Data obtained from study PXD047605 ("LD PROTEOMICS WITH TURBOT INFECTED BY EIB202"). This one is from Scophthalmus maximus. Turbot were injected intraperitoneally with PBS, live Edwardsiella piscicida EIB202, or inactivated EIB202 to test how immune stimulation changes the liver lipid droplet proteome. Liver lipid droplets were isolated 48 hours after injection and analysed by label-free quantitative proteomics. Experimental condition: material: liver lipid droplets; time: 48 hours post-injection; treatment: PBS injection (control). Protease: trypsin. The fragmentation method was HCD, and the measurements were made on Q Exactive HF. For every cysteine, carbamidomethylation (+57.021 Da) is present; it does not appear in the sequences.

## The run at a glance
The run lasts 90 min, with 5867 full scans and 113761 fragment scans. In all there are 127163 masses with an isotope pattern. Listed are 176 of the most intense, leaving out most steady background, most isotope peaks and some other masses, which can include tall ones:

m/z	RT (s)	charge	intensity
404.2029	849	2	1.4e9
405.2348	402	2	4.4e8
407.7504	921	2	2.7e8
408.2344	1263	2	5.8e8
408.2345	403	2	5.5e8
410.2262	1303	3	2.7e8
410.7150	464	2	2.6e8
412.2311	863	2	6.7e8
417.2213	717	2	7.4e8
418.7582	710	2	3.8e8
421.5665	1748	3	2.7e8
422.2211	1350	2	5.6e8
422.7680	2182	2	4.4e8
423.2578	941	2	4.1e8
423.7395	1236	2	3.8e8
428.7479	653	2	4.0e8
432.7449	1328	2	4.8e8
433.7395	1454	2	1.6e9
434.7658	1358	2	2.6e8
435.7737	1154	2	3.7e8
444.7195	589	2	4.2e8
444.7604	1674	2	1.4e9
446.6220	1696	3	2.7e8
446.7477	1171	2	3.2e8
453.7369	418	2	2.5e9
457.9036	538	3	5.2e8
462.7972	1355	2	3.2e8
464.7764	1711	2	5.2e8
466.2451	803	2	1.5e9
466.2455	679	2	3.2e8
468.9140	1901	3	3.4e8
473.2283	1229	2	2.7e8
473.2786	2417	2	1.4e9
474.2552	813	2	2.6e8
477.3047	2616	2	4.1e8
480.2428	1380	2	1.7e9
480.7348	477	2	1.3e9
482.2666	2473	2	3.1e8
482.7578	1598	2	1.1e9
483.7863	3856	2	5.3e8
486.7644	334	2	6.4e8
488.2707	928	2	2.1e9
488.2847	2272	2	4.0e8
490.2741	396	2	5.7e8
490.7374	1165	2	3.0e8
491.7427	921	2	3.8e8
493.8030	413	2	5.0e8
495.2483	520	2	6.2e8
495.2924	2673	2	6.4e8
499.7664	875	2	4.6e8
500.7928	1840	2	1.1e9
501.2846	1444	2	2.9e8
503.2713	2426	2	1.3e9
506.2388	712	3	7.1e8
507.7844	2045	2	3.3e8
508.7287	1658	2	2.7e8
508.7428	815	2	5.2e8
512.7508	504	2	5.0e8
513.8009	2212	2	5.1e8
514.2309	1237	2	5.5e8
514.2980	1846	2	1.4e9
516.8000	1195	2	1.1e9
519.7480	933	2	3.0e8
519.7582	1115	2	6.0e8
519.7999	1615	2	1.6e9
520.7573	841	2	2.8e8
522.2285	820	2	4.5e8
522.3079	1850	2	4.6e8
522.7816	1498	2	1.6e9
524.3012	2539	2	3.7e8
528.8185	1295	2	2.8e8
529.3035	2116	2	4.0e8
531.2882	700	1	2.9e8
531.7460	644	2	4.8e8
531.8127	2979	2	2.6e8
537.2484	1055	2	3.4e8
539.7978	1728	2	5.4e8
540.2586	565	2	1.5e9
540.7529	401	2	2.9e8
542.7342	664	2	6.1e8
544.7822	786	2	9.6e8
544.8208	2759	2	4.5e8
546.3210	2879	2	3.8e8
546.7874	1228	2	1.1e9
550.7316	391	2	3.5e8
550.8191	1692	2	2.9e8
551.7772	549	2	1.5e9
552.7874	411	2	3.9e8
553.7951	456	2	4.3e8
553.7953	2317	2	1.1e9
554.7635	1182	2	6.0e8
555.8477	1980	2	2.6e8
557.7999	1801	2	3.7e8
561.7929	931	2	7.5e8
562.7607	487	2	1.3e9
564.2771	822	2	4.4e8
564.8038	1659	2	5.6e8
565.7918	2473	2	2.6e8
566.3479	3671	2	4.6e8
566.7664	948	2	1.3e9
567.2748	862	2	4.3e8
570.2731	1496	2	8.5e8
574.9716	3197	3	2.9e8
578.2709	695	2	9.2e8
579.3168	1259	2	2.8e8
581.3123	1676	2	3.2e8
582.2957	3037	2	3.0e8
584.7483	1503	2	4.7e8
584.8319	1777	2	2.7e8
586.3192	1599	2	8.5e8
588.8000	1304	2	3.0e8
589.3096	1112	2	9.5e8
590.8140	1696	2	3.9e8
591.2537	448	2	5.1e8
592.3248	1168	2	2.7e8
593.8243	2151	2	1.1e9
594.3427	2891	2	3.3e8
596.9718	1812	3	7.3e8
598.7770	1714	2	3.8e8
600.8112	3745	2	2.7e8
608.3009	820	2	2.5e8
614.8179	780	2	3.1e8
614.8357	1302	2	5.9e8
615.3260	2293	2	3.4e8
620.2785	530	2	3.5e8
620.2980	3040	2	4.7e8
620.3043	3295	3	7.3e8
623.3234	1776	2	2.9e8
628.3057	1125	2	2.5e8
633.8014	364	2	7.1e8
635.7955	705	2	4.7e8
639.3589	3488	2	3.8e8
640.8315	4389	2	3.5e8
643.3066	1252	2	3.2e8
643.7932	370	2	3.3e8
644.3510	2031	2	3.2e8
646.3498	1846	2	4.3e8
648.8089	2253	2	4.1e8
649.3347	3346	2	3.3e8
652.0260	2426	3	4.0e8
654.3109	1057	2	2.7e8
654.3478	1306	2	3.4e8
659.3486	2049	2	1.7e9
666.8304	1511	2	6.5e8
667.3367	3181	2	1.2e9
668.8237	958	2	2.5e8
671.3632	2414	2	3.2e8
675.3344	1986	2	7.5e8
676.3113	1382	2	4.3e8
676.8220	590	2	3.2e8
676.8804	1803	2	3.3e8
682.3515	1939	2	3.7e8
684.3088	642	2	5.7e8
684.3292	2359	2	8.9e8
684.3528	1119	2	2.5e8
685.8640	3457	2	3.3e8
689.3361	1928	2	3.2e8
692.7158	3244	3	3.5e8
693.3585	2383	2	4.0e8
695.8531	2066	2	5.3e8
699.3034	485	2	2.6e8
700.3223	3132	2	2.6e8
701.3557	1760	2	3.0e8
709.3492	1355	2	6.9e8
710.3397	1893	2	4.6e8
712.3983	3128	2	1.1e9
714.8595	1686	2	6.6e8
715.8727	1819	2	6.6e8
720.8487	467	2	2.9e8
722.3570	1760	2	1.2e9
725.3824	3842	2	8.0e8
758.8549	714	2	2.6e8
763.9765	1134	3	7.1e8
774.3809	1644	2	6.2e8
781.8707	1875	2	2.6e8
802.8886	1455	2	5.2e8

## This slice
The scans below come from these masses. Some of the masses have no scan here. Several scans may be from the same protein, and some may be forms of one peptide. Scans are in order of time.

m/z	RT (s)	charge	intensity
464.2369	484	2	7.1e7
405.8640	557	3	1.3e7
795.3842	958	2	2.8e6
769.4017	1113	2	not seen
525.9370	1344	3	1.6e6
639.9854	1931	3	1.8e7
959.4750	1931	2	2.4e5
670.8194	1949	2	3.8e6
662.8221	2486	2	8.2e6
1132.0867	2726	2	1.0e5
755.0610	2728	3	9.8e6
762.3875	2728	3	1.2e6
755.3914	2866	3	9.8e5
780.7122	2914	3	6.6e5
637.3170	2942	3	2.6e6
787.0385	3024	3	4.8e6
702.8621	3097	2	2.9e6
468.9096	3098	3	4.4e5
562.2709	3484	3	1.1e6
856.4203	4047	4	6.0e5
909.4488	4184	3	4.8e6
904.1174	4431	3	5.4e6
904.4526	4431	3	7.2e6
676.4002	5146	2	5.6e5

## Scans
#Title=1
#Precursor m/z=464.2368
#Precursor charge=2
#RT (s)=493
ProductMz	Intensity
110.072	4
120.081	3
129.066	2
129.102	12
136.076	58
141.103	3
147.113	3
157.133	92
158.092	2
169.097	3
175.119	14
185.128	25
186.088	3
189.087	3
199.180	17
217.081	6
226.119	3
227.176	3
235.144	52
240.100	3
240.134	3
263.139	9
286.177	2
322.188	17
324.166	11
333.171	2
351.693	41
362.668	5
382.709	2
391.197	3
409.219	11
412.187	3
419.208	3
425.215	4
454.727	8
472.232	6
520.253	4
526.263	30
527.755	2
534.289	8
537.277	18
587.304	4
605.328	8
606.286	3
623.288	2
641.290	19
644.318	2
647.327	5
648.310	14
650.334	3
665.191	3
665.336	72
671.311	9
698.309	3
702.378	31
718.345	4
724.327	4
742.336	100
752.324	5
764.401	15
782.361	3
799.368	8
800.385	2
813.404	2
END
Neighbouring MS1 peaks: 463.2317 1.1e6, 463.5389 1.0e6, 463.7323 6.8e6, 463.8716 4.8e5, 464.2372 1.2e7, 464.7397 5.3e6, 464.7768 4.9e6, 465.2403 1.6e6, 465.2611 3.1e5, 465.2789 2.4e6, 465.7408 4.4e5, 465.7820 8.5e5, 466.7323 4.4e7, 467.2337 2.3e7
Top hit: YVQQSFR - 99%
Protein: Rho GDP-dissociation inhibitor 1 (ARHGDIA, A0A2U9CRB7)
Fragment assignments: 120.081: imm. F, 136.076: imm. Y, 158.092: y1-NH3, 175.119: y1, 235.144: a2, 263.139: b2, 322.188: y2, 324.166: y5-H2O++, 333.171: y5++, 382.709: y6++, 391.197: b3, 409.219: y3, 520.253: y4-NH3, 537.277: y4, 606.286: b5, 647.327: y5-H2O, 648.310: y5-NH3, 665.336: y5, 764.401: y6

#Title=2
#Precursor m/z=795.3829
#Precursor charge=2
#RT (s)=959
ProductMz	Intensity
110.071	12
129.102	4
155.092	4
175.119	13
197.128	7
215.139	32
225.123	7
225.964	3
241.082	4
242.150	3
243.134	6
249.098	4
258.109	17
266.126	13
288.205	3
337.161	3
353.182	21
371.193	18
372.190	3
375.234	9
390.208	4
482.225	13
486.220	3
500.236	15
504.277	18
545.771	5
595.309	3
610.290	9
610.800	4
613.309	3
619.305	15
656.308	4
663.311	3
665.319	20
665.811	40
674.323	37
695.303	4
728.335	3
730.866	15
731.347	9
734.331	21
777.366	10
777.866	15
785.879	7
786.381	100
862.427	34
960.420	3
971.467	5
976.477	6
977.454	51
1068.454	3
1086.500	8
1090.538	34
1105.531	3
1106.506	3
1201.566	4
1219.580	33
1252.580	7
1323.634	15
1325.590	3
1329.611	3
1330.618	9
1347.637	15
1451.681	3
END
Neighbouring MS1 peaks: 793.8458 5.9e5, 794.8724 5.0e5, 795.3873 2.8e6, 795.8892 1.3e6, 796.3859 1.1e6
Top hit: EIQELDKDDESLR - 99%
Protein: Rho GDP-dissociation inhibitor 1 (ARHGDIA, A0A2U9CRB7)
Fragment assignments: 175.119: y1, 215.139: a2, 225.123: b2-H2O, 242.150: int(IQ), 243.134: b2, 258.109: int(QE), 288.205: y2, 353.182: b3-H2O, 371.193: b3, 375.234: y3, 482.225: b4-H2O, 486.220: int(QELD), 500.236: b4, 504.277: y4, 545.771: y9++, 595.309: b5-H2O, 610.290: y10++, 619.305: y5, 665.319: y11-H2O++, 665.811: y11-NH3++, 674.323: y11++, 730.866: y12++, 734.331: y6, 786.381: precursor-H2O++, 862.427: y7, 960.420: y8-NH3, 971.467: b8, 977.454: y8, 1086.500: b9, 1090.538: y9, 1201.566: y10-H2O, 1219.580: y10, 1330.618: y11-NH3, 1347.637: y11

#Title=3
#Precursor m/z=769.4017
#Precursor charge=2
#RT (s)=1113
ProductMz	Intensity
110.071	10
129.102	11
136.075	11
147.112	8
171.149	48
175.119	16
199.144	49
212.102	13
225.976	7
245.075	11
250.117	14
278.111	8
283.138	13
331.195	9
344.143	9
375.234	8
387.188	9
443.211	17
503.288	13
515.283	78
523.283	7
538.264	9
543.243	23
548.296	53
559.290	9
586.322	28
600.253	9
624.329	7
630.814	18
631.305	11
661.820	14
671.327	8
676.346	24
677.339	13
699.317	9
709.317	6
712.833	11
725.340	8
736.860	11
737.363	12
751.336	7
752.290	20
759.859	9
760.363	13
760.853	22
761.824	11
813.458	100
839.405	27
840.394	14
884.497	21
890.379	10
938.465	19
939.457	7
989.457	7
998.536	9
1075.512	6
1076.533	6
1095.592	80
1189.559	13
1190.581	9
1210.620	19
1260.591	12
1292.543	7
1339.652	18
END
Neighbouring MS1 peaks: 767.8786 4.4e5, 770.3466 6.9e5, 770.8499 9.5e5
Top hit: VVEDPNAPNVQVTR - 99%
Protein: Rho GDP-dissociation inhibitor 1 (ARHGDIA, A0A2U9CRB7)
Fragment assignments: 171.149: a2, 175.119: y1, 199.144: b2, 212.102: int(PN), 245.075: int(ED), 283.138: int(PNA), 344.143: int(VED), 375.234: y3, 443.211: b4, 503.288: y4, 548.296: y10++, 661.820: y12-NH3++, 725.340: b7, 813.458: y7, 884.497: y8, 998.536: y9, 1095.592: y10, 1210.620: y11, 1339.652: y12

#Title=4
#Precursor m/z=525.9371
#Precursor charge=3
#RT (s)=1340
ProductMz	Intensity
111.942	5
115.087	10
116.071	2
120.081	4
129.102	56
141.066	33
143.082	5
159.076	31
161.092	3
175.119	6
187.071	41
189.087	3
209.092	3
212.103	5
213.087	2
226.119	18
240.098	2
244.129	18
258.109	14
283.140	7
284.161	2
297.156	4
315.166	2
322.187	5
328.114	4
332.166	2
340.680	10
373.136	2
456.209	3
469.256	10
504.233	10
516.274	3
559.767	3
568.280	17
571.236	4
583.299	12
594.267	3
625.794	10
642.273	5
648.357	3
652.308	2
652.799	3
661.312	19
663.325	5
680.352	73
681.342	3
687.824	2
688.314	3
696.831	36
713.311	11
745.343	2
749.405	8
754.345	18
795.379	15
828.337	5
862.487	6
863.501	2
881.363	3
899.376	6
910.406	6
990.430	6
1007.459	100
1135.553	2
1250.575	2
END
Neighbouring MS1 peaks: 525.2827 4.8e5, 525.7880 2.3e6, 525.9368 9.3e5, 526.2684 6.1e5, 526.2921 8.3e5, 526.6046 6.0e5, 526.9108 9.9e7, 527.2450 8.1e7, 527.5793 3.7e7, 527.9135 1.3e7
Top hit: no peptide assigned

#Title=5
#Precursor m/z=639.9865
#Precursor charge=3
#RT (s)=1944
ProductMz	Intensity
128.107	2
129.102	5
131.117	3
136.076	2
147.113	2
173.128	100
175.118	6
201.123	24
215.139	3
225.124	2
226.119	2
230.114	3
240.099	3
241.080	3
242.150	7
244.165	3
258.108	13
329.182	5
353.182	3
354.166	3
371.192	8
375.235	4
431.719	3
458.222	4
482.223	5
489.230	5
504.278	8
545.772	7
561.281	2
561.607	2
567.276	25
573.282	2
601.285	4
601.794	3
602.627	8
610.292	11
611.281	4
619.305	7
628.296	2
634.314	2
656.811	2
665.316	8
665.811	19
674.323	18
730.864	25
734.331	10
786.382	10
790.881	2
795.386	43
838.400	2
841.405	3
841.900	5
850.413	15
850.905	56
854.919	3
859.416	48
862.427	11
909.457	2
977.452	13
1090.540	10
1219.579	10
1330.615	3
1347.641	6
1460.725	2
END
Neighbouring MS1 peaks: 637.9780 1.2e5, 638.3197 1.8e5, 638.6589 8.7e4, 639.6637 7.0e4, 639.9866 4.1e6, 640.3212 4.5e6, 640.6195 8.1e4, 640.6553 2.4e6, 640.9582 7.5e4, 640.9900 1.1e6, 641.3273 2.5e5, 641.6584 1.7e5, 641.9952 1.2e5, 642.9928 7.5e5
Compared with scan 2, this peptide measures about 328.19 Da heavier. Shared peaks include that scan's y8, y9, y9++, y10, y10++, y11, y11++ and y12++.
Top hit: SLQEIQELDKDDESLR - 99%
Protein: Rho GDP-dissociation inhibitor 1 (ARHGDIA, A0A2U9CRB7)
Fragment assignments: 173.128: a2, 175.118: y1, 201.123: b2, 230.114: int(QE-CO), 240.099: int(QE-H2O), 242.150: int(LQ), 258.108: int(QE), 329.182: b3, 353.182: int(LQE-H2O), 371.192: int(LQE), 375.235: y3, 431.719: y7++, 458.222: b4, 489.230: y8++, 504.278: y4, 545.772: y9++, 573.282: y14+++, 610.292: y10++, 619.305: y5, 634.314: precursor-NH3+++, 665.316: y11-H2O++, 665.811: y11-NH3++, 674.323: y11++, 730.864: y12++, 734.331: y6, 786.382: y13-H2O++, 795.386: y13++, 850.413: y14-H2O++, 850.905: y14-NH3++, 859.416: y14++, 862.427: y7, 977.452: y8, 1090.540: y9, 1219.579: y10, 1330.615: y11-NH3, 1347.641: y11, 1460.725: y12

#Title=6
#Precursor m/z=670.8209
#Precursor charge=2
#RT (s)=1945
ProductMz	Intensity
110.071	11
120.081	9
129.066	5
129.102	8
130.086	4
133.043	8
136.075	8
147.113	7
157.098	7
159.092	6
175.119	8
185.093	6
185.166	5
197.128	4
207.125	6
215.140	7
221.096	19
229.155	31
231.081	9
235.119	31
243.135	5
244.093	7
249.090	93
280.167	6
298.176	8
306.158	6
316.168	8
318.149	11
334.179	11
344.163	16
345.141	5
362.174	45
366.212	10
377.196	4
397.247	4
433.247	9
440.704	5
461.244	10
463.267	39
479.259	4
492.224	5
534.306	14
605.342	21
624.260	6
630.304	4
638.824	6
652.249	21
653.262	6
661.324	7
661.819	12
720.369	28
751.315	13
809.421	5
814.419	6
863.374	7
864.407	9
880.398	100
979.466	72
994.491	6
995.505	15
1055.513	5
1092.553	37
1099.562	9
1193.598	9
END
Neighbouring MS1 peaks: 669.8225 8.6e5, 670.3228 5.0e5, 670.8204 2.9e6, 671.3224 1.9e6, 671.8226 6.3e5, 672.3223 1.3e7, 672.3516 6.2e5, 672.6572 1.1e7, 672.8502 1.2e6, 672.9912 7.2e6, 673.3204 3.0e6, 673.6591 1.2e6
Top hit: M[Oxidation]TLVCDAAPHPL - 99%
Protein: Rho GDP-dissociation inhibitor 1 (ARHGDIA, A0A2U9CRB7)
Fragment assignments: 110.071: imm. H, 133.043: imm. C(cam), 185.093: b2-CH4SO, 197.128: int(TL-H2O), 207.125: int(PH-CO), 215.140: int(TL), 221.096: a2, 229.155: y2, 231.081: b2-H2O, 235.119: int(PH), 249.090: b2, 298.176: b3-CH4SO, 306.158: int(APH), 334.179: a3, 344.163: b3-H2O, 362.174: b3, 366.212: y3, 377.196: int(AAPH), 397.247: b4-CH4SO, 433.247: a4, 440.704: y8++, 461.244: b4, 463.267: y4, 534.306: y5, 605.342: y6, 638.824: precursor-CH4SO++, 661.819: precursor-H2O++, 720.369: y7, 880.398: y8, 979.466: y9, 1092.553: y10, 1193.598: y11

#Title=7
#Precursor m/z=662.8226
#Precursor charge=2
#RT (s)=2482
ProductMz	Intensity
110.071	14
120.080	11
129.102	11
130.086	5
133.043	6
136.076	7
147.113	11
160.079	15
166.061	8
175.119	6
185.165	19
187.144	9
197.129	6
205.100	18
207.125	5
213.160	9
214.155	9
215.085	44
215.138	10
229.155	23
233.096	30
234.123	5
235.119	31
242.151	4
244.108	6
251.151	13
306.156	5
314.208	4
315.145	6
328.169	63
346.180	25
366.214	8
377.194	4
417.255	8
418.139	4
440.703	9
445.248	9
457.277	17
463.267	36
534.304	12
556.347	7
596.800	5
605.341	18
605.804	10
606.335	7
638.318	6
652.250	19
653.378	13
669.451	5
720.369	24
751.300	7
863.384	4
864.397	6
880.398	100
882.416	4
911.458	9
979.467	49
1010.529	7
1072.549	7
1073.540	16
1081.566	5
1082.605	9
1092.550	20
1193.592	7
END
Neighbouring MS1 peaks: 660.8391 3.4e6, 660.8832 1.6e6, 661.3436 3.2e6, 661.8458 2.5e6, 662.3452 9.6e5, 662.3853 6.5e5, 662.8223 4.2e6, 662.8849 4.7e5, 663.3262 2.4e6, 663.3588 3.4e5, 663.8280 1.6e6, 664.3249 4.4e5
Against scan 6, the neutral mass is about 16.00 Da lighter. The peaks in common include that scan's y5, y6, y7, y8, y8++, y9, y10 and y11. Shifted by that mass: that scan's b2 to 233.096, b3 to 346.180, b4 to 445.248.
Top hit: MTLVCDAAPHPL - 99%
Protein: Rho GDP-dissociation inhibitor 1 (ARHGDIA, A0A2U9CRB7)
Fragment assignments: 110.071: imm. H, 133.043: imm. C(cam), 185.165: int(LV-CO), 187.144: int(TL-CO), 197.129: int(TL-H2O), 205.100: a2, 207.125: int(PH-CO), 213.160: int(LV), 215.085: b2-H2O, 215.138: int(TL), 229.155: y2, 233.096: b2, 235.119: int(PH), 306.156: int(APH), 314.208: int(TLV), 328.169: b3-H2O, 346.180: b3, 366.214: y3, 377.194: int(AAPH), 417.255: a4, 418.139: int(CDAA), 440.703: y8++, 445.248: b4, 463.267: y4, 534.304: y5, 605.341: y6, 720.369: y7, 880.398: y8, 979.467: y9, 1092.550: y10, 1193.592: y11

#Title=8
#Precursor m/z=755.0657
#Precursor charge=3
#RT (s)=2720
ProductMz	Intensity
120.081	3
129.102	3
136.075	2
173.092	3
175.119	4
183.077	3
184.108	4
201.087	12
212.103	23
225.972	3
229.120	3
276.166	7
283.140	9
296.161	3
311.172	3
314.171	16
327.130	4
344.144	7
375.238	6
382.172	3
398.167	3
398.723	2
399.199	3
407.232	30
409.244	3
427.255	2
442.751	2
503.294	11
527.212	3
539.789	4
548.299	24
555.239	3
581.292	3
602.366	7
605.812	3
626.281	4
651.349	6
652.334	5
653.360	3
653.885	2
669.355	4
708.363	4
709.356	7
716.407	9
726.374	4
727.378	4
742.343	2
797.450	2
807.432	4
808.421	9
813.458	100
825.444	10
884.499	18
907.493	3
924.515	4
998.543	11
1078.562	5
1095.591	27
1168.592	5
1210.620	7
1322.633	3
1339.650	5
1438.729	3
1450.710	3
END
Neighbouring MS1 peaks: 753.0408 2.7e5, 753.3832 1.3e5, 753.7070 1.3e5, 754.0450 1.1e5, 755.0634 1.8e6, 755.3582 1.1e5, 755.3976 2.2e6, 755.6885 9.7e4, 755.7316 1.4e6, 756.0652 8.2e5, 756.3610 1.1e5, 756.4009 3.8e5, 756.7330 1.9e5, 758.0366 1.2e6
Relative to scan 3, this peptide measures about 725.39 Da heavier. Shared peaks include that scan's y4, y7, y8, y9, y10, y10++, y11 and y12. Shifted by that mass: that scan's b2 to 924.515 (b10 here), b4 to 1168.592 (b12 here), b7 to 1450.710 (b15 here).
Top hit: EALLGNAGVVEDPNAPNVQVTR - 90%
Protein: Rho GDP-dissociation inhibitor 1 (ARHGDIA, A0A2U9CRB7)
Fragment assignments: 173.092: a2, 175.119: y1, 183.077: b2-H2O, 184.108: int(PN-CO), 201.087: b2, 212.103: int(PN), 229.120: int(VE), 276.166: y2, 283.140: int(PNA), 296.161: b3-H2O, 311.172: int(PNV), 314.171: b3, 327.130: int(DPN), 344.144: int(VED), 375.238: y3, 398.167: int(DPNA), 398.723: y7-NH3++, 407.232: y7++, 409.244: b4-H2O, 427.255: b4, 442.751: y8++, 503.294: y4, 539.789: y10-NH3++, 548.299: y10++, 581.292: b6-NH3, 602.366: y5, 605.812: y11++, 651.349: b7-H2O, 652.334: b7-NH3, 669.355: b7, 708.363: b8-H2O, 709.356: b8-NH3, 716.407: y6, 726.374: b8, 797.450: a9, 807.432: b9-H2O, 808.421: b9-NH3, 813.458: y7, 825.444: b9, 884.499: y8, 907.493: b10-NH3, 924.515: b10, 998.543: y9, 1078.562: y10-NH3, 1095.591: y10, 1168.592: b12, 1210.620: y11, 1322.633: y12-NH3, 1339.650: y12, 1438.729: y13, 1450.710: b15

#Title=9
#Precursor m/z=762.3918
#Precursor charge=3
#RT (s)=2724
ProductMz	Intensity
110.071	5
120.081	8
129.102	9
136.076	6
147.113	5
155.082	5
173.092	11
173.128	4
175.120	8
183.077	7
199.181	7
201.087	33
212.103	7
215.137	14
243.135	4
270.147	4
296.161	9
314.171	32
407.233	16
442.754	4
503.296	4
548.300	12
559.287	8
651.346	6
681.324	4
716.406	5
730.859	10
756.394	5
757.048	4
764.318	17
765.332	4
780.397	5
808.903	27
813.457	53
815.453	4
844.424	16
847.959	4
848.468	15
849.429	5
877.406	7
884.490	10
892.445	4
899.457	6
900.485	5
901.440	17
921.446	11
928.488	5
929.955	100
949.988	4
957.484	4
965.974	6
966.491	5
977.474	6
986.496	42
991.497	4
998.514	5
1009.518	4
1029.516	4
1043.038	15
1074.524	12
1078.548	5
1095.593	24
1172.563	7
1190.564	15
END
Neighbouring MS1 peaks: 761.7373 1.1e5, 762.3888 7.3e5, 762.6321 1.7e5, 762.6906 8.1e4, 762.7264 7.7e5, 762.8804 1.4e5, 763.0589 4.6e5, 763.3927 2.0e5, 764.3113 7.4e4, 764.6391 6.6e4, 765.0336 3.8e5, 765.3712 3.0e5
Compared with scan 8, this peptide measures about 21.98 Da heavier. Shared peaks include that scan's y4, y6, y7, y7++, y8, y8++, y10 and y10++. Moved by the same mass: that scan's b12 to 1190.564.
Top hit: EALLGNAGVVEDPNAPNVQVTR and a sodium ion in place of a proton (+21.982 Da), position not fixed by the fragments - 90%
Protein: Rho GDP-dissociation inhibitor 1 (ARHGDIA, A0A2U9CRB7)
Fragment assignments: 173.092: a2, 175.120: y1, 183.077: b2-H2O, 201.087: b2, 212.103: int(PN), 296.161: b3-H2O, 314.171: b3, 407.233: y7++, 442.754: y8++, 503.296: y4, 548.300: y10++, 651.346: b7-H2O, 681.324: y12++, 716.406: y6, 730.859: y13++, 780.397: y14++, 808.903: y15++, 813.457: y7, 844.424: y16++, 884.490: y8, 892.445: y17-H2O++, 901.440: y17++, 921.446: y18-NH3++, 929.955: y18++, 986.496: y19++, 1043.038: y20++, 1078.548: y21++, 1095.593: y10, 1172.563: b12-H2O, 1190.564: b12

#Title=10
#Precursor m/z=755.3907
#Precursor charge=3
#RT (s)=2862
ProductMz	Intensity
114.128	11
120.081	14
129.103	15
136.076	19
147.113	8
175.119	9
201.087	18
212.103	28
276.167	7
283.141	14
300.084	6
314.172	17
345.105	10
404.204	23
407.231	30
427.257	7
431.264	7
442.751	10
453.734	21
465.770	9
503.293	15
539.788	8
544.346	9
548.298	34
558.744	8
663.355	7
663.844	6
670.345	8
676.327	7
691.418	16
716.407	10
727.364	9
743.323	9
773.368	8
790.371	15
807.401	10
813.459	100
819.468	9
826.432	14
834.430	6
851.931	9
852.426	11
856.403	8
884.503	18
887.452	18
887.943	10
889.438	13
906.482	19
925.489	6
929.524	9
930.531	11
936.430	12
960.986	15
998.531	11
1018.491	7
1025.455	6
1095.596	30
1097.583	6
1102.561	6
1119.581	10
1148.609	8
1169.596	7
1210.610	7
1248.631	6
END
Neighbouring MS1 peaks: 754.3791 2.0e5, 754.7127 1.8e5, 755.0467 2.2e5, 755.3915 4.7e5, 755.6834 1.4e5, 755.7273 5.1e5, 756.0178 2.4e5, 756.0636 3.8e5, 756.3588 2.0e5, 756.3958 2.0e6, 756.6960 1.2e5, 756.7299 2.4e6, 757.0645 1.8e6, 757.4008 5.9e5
Against scan 8, the neutral mass is about 0.97 Da heavier. Shared peaks include scan 8's y7, y7++, y8, y8++, y9, y10, y10++ and y11. Moved by the same mass: scan 8's b7 to 670.345, b8 to 727.364, b9 to 826.432, b10 to 925.489.
Top hit: EALLGN[Deamidated]AGVVEDPNAPNVQVTR - 95%
Protein: Rho GDP-dissociation inhibitor 1 (ARHGDIA, A0A2U9CRB7)
Fragment assignments: 175.119: y1, 201.087: b2, 212.103: int(PN), 276.167: y2, 283.141: int(PNA), 314.172: b3, 407.231: y7++, 427.257: b4, 442.751: y8++, 503.293: y4, 539.788: y10-NH3++, 548.298: y10++, 670.345: b7, 716.407: y6, 727.364: b8, 813.459: y7, 826.432: b9, 884.503: y8, 925.489: b10, 998.531: y9, 1095.596: y10, 1210.610: y11

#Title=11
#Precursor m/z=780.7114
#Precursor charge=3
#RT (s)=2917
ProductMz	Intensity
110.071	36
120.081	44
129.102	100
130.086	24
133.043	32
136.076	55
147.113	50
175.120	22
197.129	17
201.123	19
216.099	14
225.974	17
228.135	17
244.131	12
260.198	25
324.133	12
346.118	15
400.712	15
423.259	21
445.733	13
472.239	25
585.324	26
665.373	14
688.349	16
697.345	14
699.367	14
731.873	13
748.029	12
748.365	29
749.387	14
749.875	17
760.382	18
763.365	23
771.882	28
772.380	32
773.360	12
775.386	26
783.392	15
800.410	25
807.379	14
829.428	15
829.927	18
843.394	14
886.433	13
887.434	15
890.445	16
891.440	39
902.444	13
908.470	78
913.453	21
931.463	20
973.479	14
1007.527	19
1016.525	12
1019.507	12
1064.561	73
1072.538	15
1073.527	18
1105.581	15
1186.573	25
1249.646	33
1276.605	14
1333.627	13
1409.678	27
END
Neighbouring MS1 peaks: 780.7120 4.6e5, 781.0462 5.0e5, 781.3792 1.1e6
Top hit: DKEVINTMCGQGVQDLEYLK - 99%
Protein: Tetraspanin-33 (tspan33a, A0A8D2ZEI9)
Fragment assignments: 129.102: y1-H2O, 130.086: y1-NH3, 133.043: imm. C(cam), 136.076: imm. Y, 147.113: y1, 216.099: int(NT), 228.135: int(IN), 244.131: b2, 260.198: y2, 346.118: int(CGQ), 400.712: b7++, 423.259: y3, 445.733: y7-H2O++, 472.239: b4, 585.324: b5, 699.367: b6, 783.392: b7-NH3, 800.410: b7, 890.445: y7-H2O, 891.440: y7-NH3, 908.470: y7, 913.453: b8-H2O, 931.463: b8, 1007.527: y8, 1064.561: y9, 1249.646: y11, 1409.678: y12

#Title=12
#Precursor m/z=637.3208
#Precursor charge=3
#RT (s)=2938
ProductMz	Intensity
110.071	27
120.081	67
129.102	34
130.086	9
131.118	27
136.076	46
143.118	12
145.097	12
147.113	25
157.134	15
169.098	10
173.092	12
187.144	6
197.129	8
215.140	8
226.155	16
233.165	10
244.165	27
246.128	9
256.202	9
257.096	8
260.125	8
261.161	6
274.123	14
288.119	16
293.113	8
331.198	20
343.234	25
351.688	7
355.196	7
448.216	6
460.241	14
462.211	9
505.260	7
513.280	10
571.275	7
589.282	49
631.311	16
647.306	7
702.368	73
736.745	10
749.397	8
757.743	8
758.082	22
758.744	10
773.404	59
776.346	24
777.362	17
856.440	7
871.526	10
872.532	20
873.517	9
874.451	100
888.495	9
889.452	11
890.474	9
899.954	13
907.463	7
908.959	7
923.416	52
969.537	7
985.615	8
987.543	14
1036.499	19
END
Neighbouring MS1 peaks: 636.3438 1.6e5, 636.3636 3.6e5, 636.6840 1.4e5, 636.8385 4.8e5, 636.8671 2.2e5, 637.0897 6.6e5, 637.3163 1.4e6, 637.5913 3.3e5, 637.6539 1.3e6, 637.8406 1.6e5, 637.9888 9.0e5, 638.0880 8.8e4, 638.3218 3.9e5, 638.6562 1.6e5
Top hit: PKEEYEFLTAIEESPK - 99%
Protein: Rho GDP-dissociation inhibitor 1 (ARHGDIA, A0A2U9CRB7)
Fragment assignments: 120.081: imm. F, 129.102: y1-H2O, 130.086: y1-NH3, 136.076: imm. Y, 145.097: int(TA-CO), 147.113: y1, 169.098: b3-H2O++, 173.092: int(TA), 187.144: int(LT-CO), 197.129: int(LT-H2O), 215.140: int(LT), 226.155: b2, 233.165: int(FL-CO), 244.165: y2, 261.161: int(FL), 293.113: int(EY), 331.198: y3, 351.688: y6++, 355.196: b3, 460.241: y4, 462.211: b7++, 571.275: y5-H2O, 589.282: y5, 631.311: precursor-H2O+++, 647.306: b5, 702.368: y6, 773.404: y7, 776.346: b6, 856.440: y8-H2O, 874.451: y8, 923.416: b7, 987.543: y9, 1036.499: b8

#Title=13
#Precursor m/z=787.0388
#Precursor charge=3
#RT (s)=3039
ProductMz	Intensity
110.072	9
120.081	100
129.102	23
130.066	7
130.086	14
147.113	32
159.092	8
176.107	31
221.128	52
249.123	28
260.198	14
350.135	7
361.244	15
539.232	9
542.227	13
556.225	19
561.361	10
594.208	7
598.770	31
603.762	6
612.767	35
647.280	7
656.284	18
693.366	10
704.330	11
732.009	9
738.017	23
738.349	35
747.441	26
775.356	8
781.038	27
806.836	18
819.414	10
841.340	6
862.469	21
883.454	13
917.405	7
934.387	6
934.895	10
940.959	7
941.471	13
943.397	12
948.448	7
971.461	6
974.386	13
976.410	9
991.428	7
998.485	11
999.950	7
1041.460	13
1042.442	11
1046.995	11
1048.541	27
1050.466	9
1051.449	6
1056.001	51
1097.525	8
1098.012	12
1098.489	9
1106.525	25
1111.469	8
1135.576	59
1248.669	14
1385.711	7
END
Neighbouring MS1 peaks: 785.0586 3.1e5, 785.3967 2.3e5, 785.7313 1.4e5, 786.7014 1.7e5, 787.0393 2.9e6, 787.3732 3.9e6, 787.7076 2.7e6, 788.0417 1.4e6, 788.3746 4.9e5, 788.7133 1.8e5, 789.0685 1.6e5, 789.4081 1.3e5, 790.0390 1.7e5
Top hit: FTDDDKHDHLSWDWSLTIK - 99%
Protein: Rho GDP-dissociation inhibitor 1 (ARHGDIA, A0A2U9CRB7)
Fragment assignments: 110.072: imm. H, 120.081: imm. F, 129.102: y1-H2O, 130.086: y1-NH3, 147.113: y1, 159.092: imm. W, 221.128: a2, 249.123: b2, 260.198: y2, 361.244: y3, 556.225: b9++, 561.361: y5, 594.208: b5, 603.762: b10-H2O++, 612.767: b10++, 647.280: b11-H2O++, 656.284: b11++, 693.366: y11++, 704.330: y17+++, 738.017: y18+++, 738.349: y18+++ isotope, 747.441: y6, 781.038: precursor-H2O+++, 806.836: b13++, 819.414: y13++, 841.340: b7-H2O, 862.469: y7, 883.454: y14++, 934.387: b15-H2O++, 934.895: b15-NH3++, 940.959: y15++, 943.397: b15++, 974.386: b8, 991.428: b16-NH3++, 998.485: y16++, 999.950: b16++, 1041.460: b17-H2O++, 1046.995: y17-H2O++, 1048.541: y8, 1050.466: b17++, 1056.001: y17++, 1097.525: y18-H2O++, 1098.012: b18-H2O++, 1098.489: b18-NH3++, 1106.525: y18++, 1135.576: y9, 1248.669: y10, 1385.711: y11

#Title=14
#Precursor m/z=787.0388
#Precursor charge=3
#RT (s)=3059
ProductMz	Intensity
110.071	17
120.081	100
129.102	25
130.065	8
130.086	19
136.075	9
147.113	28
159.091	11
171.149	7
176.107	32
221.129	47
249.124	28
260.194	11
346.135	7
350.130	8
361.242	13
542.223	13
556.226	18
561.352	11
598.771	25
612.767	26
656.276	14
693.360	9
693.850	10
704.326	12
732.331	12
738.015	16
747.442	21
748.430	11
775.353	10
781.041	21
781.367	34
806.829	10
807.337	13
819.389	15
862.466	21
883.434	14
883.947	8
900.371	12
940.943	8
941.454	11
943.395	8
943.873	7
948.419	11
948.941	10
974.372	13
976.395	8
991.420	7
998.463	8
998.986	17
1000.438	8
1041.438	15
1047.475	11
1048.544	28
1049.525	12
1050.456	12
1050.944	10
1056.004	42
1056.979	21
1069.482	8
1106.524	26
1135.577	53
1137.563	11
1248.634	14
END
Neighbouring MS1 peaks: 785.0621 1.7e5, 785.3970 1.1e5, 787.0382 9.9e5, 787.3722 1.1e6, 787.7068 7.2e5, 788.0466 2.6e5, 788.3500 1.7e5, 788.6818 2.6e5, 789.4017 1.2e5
Same precursor as scan 13 and at about the same time. Shared peaks include scan 13's y8, y9, y11++, y16++, y17++, y17+++, y18++ and y18+++.
Top hit: FTDDDKHDHLSWDWSLTIK - 99%
Protein: Rho GDP-dissociation inhibitor 1 (ARHGDIA, A0A2U9CRB7)
Fragment assignments: 110.071: imm. H, 120.081: imm. F, 129.102: y1-H2O, 130.086: y1-NH3, 147.113: y1, 159.091: imm. W, 221.129: a2, 249.124: b2, 260.194: y2, 346.135: b3-H2O, 361.242: y3, 556.226: b9++, 561.352: y5, 612.767: b10++, 656.276: b11++, 693.360: y11++, 704.326: y17+++, 738.015: y18+++, 747.442: y6, 781.041: precursor-H2O+++, 781.367: precursor-NH3+++, 806.829: b13++, 807.337: b13++ isotope, 862.466: y7, 943.395: b15++, 974.372: b8, 991.420: b16-NH3++, 998.463: y16++, 1041.438: b17-H2O++, 1047.475: y17-NH3++, 1048.544: y8, 1050.456: b17++, 1056.004: y17++, 1106.524: y18++, 1135.577: y9

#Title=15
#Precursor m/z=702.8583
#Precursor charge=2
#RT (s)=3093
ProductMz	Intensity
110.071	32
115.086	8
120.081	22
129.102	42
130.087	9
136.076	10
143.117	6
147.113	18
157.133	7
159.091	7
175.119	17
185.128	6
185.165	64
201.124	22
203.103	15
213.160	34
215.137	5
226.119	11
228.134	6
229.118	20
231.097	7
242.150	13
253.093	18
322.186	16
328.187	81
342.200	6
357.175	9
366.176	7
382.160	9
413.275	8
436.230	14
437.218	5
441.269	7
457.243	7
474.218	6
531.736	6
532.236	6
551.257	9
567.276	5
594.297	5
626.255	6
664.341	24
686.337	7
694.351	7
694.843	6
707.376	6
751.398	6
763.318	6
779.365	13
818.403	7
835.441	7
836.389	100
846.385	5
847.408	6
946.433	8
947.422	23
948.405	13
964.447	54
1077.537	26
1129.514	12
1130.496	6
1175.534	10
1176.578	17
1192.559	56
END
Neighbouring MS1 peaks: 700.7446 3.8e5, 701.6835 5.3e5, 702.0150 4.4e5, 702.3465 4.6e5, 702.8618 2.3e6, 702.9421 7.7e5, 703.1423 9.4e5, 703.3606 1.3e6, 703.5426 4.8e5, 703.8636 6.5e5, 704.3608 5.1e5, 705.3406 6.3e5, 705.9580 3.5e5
Top hit: VLDLQGDLDNFR - 99%
Protein: Rho GDP-dissociation inhibitor 1 (ARHGDIA, A0A2U9CRB7)
Fragment assignments: 120.081: imm. F, 175.119: y1, 185.165: a2, 201.124: int(LD-CO), 213.160: b2, 229.118: int(LD), 242.150: int(LQ), 322.186: y2, 328.187: b3, 342.200: int(LDL), 357.175: int(DLQ), 413.275: a4, 436.230: y3, 441.269: b4, 474.218: y8-NH3++, 551.257: y4, 664.341: y5, 694.351: precursor-NH3++, 779.365: y6, 836.389: y7, 946.433: y8-H2O, 947.422: y8-NH3, 964.447: y8, 1077.537: y9, 1175.534: y10-NH3, 1192.559: y10

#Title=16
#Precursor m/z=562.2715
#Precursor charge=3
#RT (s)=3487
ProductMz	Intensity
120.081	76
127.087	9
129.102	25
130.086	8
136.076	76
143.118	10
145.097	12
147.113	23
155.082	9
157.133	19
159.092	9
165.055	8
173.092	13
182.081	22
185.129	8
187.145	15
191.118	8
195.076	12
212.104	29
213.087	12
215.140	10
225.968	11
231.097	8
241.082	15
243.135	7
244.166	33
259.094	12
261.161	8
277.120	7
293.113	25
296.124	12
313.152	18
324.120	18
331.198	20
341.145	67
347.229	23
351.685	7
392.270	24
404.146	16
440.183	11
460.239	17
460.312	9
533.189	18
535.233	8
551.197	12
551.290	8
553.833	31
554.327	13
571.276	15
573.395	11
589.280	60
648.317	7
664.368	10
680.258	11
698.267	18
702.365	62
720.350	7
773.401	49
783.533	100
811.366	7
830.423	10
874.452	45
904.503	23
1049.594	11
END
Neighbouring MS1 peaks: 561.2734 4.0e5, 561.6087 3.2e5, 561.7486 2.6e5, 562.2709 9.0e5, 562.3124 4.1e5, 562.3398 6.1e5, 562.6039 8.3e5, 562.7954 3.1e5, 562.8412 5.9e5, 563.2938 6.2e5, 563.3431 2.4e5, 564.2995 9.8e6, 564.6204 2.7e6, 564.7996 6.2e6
Against scan 12, this peptide measures about 225.15 Da lighter. Shared peaks include that scan's y2, y3, y4, y5, y6, y6++, y7 and y8. Shifted by that mass: scan 12's b6 to 551.197 (b4 here), b7 to 698.267 (b5 here).
Top hit: EEYEFLTAIEESPK - 99%
Protein: Rho GDP-dissociation inhibitor 1 (ARHGDIA, A0A2U9CRB7)
Fragment assignments: 120.081: imm. F, 129.102: y1-H2O, 130.086: y1-NH3, 136.076: imm. Y, 145.097: int(TA-CO), 147.113: y1, 155.082: int(TA-H2O), 157.133: int(AI-CO), 173.092: int(TA), 185.129: int(AI), 187.145: int(LT-CO), 215.140: int(LT), 231.097: a2, 241.082: b2-H2O, 243.135: int(IE), 244.166: y2, 259.094: b2, 261.161: int(FL), 277.120: int(EF), 293.113: int(EY), 331.198: y3, 351.685: y6++, 404.146: b3-H2O, 440.183: int(YEF), 460.239: y4, 533.189: b4-H2O, 551.197: b4, 571.276: y5-H2O, 589.280: y5, 680.258: b5-H2O, 698.267: b5, 702.365: y6, 773.401: y7, 874.452: y8

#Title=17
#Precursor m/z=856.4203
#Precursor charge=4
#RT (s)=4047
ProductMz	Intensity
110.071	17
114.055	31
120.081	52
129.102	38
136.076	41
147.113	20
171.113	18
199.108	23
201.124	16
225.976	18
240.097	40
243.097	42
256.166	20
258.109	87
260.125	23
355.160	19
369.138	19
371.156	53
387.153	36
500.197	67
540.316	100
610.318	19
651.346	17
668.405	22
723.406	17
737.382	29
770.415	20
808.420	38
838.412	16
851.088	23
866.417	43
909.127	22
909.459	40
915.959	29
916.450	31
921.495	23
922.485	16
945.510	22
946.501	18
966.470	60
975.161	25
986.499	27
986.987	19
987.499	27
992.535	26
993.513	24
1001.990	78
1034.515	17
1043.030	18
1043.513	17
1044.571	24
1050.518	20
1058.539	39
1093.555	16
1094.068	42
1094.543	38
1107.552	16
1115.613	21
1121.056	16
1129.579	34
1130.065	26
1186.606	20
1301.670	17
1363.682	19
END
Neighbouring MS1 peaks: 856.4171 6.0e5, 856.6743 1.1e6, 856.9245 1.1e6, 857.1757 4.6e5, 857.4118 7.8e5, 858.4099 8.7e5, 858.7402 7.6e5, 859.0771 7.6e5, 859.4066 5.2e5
Top hit: [Acetyl]-AEQEPTPEQLAAIATVDDEADAAVNYKPPAQK - 99%
Protein: Rho GDP-dissociation inhibitor 1 (ARHGDIA, A0A2U9CRB7)
Fragment assignments: 114.055: b1, 129.102: y1-H2O, 136.076: imm. Y, 147.113: y1, 171.113: int(AV), 199.108: int(PT), 201.124: int(TV), 240.097: int(EQ-H2O), 243.097: b2, 256.166: int(LAA), 258.109: int(EQ), 355.160: int(QEP), 369.138: int(EQE-H2O), 371.156: b3, 387.153: int(EQE), 500.197: b4, 540.316: y5, 610.318: int(PEQLAA), 651.346: y12++, 668.405: y6, 866.417: y16++, 909.127: y26+++, 909.459: y26+++ isotope, 915.959: y17++, 945.510: y8, 966.470: y18++, 975.161: y28+++, 1001.990: y19++, 1044.571: y9, 1058.539: y20++, 1094.068: y21++, 1115.613: y10, 1121.056: y22-NH3++, 1129.579: y22++, 1301.670: y12

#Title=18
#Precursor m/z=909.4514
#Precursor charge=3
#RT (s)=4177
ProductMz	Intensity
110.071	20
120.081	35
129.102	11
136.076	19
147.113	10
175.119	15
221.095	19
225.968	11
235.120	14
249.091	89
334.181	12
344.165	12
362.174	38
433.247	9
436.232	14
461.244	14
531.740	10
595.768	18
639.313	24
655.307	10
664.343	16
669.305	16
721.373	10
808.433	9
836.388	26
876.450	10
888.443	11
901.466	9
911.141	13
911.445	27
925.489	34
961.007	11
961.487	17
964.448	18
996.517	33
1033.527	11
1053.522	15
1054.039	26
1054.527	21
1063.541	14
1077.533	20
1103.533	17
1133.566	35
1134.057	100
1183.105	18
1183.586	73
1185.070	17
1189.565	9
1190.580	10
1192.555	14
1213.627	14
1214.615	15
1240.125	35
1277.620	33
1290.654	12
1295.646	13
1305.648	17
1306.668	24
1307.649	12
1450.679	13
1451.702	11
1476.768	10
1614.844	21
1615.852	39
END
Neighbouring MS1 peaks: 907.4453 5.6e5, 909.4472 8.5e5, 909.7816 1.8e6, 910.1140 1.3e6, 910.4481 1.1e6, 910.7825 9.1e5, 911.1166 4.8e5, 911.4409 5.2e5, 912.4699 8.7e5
Against scan 6, the neutral mass is about 1385.71 Da heavier. Recurring here: scan 6's b2, b3 and b4. Moved by the same mass, divided by the ion's charge: scan 6's y2 to 1614.844 (y14 here), y8++ to 1133.566 (y20++ here).
Top hit: M[Oxidation]TLVCDAAPHPLVLDLQGDLDNFR - 99%
Protein: Rho GDP-dissociation inhibitor 1 (ARHGDIA, A0A2U9CRB7)
Fragment assignments: 110.071: imm. H, 120.081: imm. F, 175.119: y1, 221.095: a2, 249.091: b2, 334.181: a3, 344.165: b3-H2O, 362.174: b3, 433.247: a4, 436.232: y3, 461.244: b4, 664.343: y5, 836.388: y7, 876.450: y15++, 964.448: y8, 1053.522: y19++, 1077.533: y9, 1133.566: y20++, 1183.105: y21++, 1192.555: y10, 1305.648: y11, 1614.844: y14, 1615.852: y14 isotope

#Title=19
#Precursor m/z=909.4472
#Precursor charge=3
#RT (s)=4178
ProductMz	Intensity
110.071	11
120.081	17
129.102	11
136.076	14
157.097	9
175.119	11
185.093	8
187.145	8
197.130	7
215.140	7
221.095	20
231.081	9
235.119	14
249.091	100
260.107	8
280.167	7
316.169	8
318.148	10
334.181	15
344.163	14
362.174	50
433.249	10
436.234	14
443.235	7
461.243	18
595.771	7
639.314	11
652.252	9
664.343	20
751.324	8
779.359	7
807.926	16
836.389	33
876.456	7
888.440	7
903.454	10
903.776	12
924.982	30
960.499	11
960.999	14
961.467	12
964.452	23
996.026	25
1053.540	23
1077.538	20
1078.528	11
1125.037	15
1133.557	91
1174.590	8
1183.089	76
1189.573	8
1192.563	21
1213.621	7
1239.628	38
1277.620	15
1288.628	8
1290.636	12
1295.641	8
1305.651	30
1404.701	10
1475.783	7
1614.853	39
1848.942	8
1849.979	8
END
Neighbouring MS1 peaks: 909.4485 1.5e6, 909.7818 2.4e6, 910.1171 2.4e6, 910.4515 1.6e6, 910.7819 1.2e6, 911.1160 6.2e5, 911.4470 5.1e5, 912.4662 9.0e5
The same precursor as scan 18 and at about the same time. Shared peaks include that scan's y9, y10, y11, y14, y15++, y19++, y20++ and y21++.
Top hit: M[Oxidation]TLVCDAAPHPLVLDLQGDLDNFR - 99%
Protein: Rho GDP-dissociation inhibitor 1 (ARHGDIA, A0A2U9CRB7)
Fragment assignments: 110.071: imm. H, 120.081: imm. F, 175.119: y1, 185.093: b2-CH4SO, 187.145: int(TL-CO), 197.130: int(TL-H2O), 215.140: int(TL), 221.095: a2, 231.081: b2-H2O, 235.119: int(PH), 249.091: b2, 260.107: int(VC), 334.181: a3, 344.163: b3-H2O, 362.174: b3, 433.249: a4, 436.234: y3, 443.235: b4-H2O, 461.243: b4, 664.343: y5, 779.359: y6, 807.926: y14++, 836.389: y7, 876.456: y15++, 903.454: precursor-H2O+++, 903.776: precursor-NH3+++, 924.982: y16++, 960.499: y17++, 960.999: y17++ isotope, 964.452: y8, 996.026: y18++, 1053.540: y19++, 1077.538: y9, 1125.037: y20-NH3++, 1133.557: y20++, 1174.590: y21-NH3++, 1183.089: y21++, 1192.563: y10, 1239.628: y22++, 1288.628: y11-NH3, 1305.651: y11, 1404.701: y12, 1614.853: y14, 1848.942: y16

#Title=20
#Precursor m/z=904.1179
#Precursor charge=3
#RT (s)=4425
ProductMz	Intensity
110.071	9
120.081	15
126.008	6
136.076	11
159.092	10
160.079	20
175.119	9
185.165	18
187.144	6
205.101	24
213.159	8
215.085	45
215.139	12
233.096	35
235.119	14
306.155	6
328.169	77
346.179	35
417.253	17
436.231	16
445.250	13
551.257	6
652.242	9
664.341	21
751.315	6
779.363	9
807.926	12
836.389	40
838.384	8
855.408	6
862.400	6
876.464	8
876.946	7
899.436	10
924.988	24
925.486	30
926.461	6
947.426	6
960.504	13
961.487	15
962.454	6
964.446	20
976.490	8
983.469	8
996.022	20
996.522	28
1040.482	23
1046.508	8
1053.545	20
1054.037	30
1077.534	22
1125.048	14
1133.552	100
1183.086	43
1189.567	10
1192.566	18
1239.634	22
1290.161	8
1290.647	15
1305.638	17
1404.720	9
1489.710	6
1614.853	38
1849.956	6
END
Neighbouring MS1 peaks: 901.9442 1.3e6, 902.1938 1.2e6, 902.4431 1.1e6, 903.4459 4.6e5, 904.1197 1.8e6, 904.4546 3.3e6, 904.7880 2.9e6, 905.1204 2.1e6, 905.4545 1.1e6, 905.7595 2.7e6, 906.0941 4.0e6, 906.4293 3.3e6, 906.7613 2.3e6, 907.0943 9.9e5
Compared with scan 19, this peptide measures about 15.99 Da lighter. Recurring here: scan 19's y15++, y16++, y17++, y18++, y19++, y20++, y21++ and y22++. Shifted by that mass: scan 19's b2 to 233.096, b3 to 346.179, b4 to 445.250.
Top hit: MTLVCDAAPHPLVLDLQGDLDNFR - 99%
Protein: Rho GDP-dissociation inhibitor 1 (ARHGDIA, A0A2U9CRB7)
Fragment assignments: 110.071: imm. H, 120.081: imm. F, 175.119: y1, 185.165: int(LV-CO), 187.144: int(TL-CO), 205.101: a2, 213.159: int(LV), 215.085: b2-H2O, 215.139: int(TL), 233.096: b2, 235.119: int(PH), 306.155: int(APH), 328.169: b3-H2O, 346.179: b3, 417.253: a4, 436.231: y3, 445.250: b4, 551.257: y4, 664.341: y5, 779.363: y6, 807.926: y14++, 836.389: y7, 876.464: y15++, 924.988: y16++, 925.486: y16++ isotope, 947.426: y8-NH3, 960.504: y17++, 964.446: y8, 996.022: y18++, 996.522: y18++ isotope, 1053.545: y19++, 1054.037: y19++ isotope, 1077.534: y9, 1125.048: y20-NH3++, 1133.552: y20++, 1183.086: y21++, 1192.566: y10, 1239.634: y22++, 1290.161: y23++, 1305.638: y11, 1404.720: y12, 1614.853: y14

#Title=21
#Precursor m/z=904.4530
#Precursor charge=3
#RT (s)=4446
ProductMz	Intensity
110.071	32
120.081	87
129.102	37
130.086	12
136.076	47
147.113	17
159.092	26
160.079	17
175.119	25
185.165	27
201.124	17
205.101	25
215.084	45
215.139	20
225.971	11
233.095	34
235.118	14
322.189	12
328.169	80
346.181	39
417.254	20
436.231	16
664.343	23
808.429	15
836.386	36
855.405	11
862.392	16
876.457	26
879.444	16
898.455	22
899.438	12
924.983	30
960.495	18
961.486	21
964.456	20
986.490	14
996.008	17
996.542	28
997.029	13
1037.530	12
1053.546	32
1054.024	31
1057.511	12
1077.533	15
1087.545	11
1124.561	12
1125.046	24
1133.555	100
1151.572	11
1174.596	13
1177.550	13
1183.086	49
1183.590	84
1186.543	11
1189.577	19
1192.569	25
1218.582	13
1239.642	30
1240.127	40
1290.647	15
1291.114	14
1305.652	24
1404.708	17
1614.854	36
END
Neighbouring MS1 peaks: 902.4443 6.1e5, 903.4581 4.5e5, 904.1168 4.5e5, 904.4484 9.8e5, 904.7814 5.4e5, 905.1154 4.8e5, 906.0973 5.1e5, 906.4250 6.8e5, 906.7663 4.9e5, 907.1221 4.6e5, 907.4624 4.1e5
Top hit: MTLVCDAAPHPLVLDLQGDLDNFR picked at isotope +1 - 99%
Protein: Rho GDP-dissociation inhibitor 1 (ARHGDIA, A0A2U9CRB7)
Fragment assignments: 110.071: imm. H, 120.081: imm. F, 175.119: y1, 205.101: a2, 215.084: b2-H2O, 215.139: int(TL), 233.095: b2, 235.118: int(PH), 322.189: y2, 328.169: b3-H2O, 346.181: b3, 436.231: y3, 664.343: y5, 836.386: y7, 862.392: b8, 876.457: y15++, 898.455: precursor-NH3+++, 924.983: y16++, 960.495: y17++, 964.456: y8, 996.008: y18++, 1053.546: y19++, 1077.533: y9, 1124.561: y20-H2O++, 1125.046: y20-NH3++, 1133.555: y20++, 1183.086: y21++, 1183.590: y21++ isotope, 1186.543: b22-NH3++, 1192.569: y10, 1239.642: y22++, 1305.652: y11, 1404.708: y12, 1614.854: y14

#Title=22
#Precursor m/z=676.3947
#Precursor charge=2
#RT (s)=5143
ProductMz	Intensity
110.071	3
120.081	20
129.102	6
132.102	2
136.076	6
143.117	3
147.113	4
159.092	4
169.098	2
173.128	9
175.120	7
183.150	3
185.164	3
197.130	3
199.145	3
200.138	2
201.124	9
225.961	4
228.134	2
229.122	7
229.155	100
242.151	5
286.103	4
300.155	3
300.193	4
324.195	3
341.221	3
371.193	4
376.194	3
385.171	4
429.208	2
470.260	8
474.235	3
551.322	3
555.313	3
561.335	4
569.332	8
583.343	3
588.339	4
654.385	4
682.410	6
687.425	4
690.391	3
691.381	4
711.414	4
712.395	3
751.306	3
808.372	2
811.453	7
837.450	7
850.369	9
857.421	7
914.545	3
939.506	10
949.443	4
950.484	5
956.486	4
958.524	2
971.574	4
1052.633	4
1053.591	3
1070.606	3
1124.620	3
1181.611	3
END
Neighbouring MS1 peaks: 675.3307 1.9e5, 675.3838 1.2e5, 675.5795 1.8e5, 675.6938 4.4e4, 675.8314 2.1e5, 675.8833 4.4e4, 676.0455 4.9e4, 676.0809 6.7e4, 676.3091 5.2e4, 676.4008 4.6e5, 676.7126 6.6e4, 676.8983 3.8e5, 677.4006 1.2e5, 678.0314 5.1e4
Top hit: EVLQVLEQLAPL - 99%
Protein: NIF3-like protein 1 (F2P81_022263, A0A6A4S227)
Fragment assignments: 132.102: y1, 169.098: int(AP), 200.138: int(QV-CO), 201.124: a2, 228.134: int(QV), 229.122: b2, 229.155: y2, 242.151: int(LQ), 300.193: y3, 324.195: b3-H2O, 341.221: int(VLQ), 371.193: int(LEQ), 470.260: b4, 551.322: b5-H2O, 569.332: b5, 682.410: b6, 811.453: b7, 939.506: b8

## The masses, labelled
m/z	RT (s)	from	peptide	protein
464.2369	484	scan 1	YVQQSFR	ARHGDIA
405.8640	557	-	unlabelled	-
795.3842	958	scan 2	EIQELDKDDESLR	ARHGDIA
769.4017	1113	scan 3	VVEDPNAPNVQVTR	ARHGDIA
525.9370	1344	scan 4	unlabelled	-
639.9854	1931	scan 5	SLQEIQELDKDDESLR	ARHGDIA
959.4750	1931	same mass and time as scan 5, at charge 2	SLQEIQELDKDDESLR	ARHGDIA
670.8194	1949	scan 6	M[Oxidation]TLVCDAAPHPL	ARHGDIA
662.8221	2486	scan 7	MTLVCDAAPHPL	ARHGDIA
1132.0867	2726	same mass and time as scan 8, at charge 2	EALLGNAGVVEDPNAPNVQVTR	ARHGDIA
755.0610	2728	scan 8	EALLGNAGVVEDPNAPNVQVTR	ARHGDIA
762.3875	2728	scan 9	EALLGNAGVVEDPNAPNVQVTR + a sodium ion in place of a proton (+21.982 Da) (site open)	ARHGDIA
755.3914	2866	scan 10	EALLGN[Deamidated]AGVVEDPNAPNVQVTR	ARHGDIA
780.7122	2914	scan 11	DKEVINTMCGQGVQDLEYLK	tspan33a
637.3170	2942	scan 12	PKEEYEFLTAIEESPK	ARHGDIA
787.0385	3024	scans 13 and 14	FTDDDKHDHLSWDWSLTIK	ARHGDIA
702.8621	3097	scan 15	VLDLQGDLDNFR	ARHGDIA
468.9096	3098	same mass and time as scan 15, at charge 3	VLDLQGDLDNFR	ARHGDIA
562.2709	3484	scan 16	EEYEFLTAIEESPK	ARHGDIA
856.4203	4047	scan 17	[Acetyl]-AEQEPTPEQLAAIATVDDEADAAVNYKPPAQK	ARHGDIA
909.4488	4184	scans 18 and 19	M[Oxidation]TLVCDAAPHPLVLDLQGDLDNFR	ARHGDIA
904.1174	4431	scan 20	MTLVCDAAPHPLVLDLQGDLDNFR	ARHGDIA
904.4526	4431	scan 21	MTLVCDAAPHPLVLDLQGDLDNFR picked at isotope +1	ARHGDIA
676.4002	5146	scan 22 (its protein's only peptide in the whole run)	EVLQVLEQLAPL	NIF3-like protein 1 (A0A6A4S227) (rests on one peptide)

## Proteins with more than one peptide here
- Scans 1, 2, 3, 5, 6, 7, 8, 9, 10, 12, 13, 14, 15, 16, 17, 18, 19, 20 and 21: 12 peptides of Rho GDP-dissociation inhibitor 1 (ARHGDIA, A0A2U9CRB7). These scans cover residues 2-49, 53-98, 128-134, 153-168 and 182-200 of its 205 residues.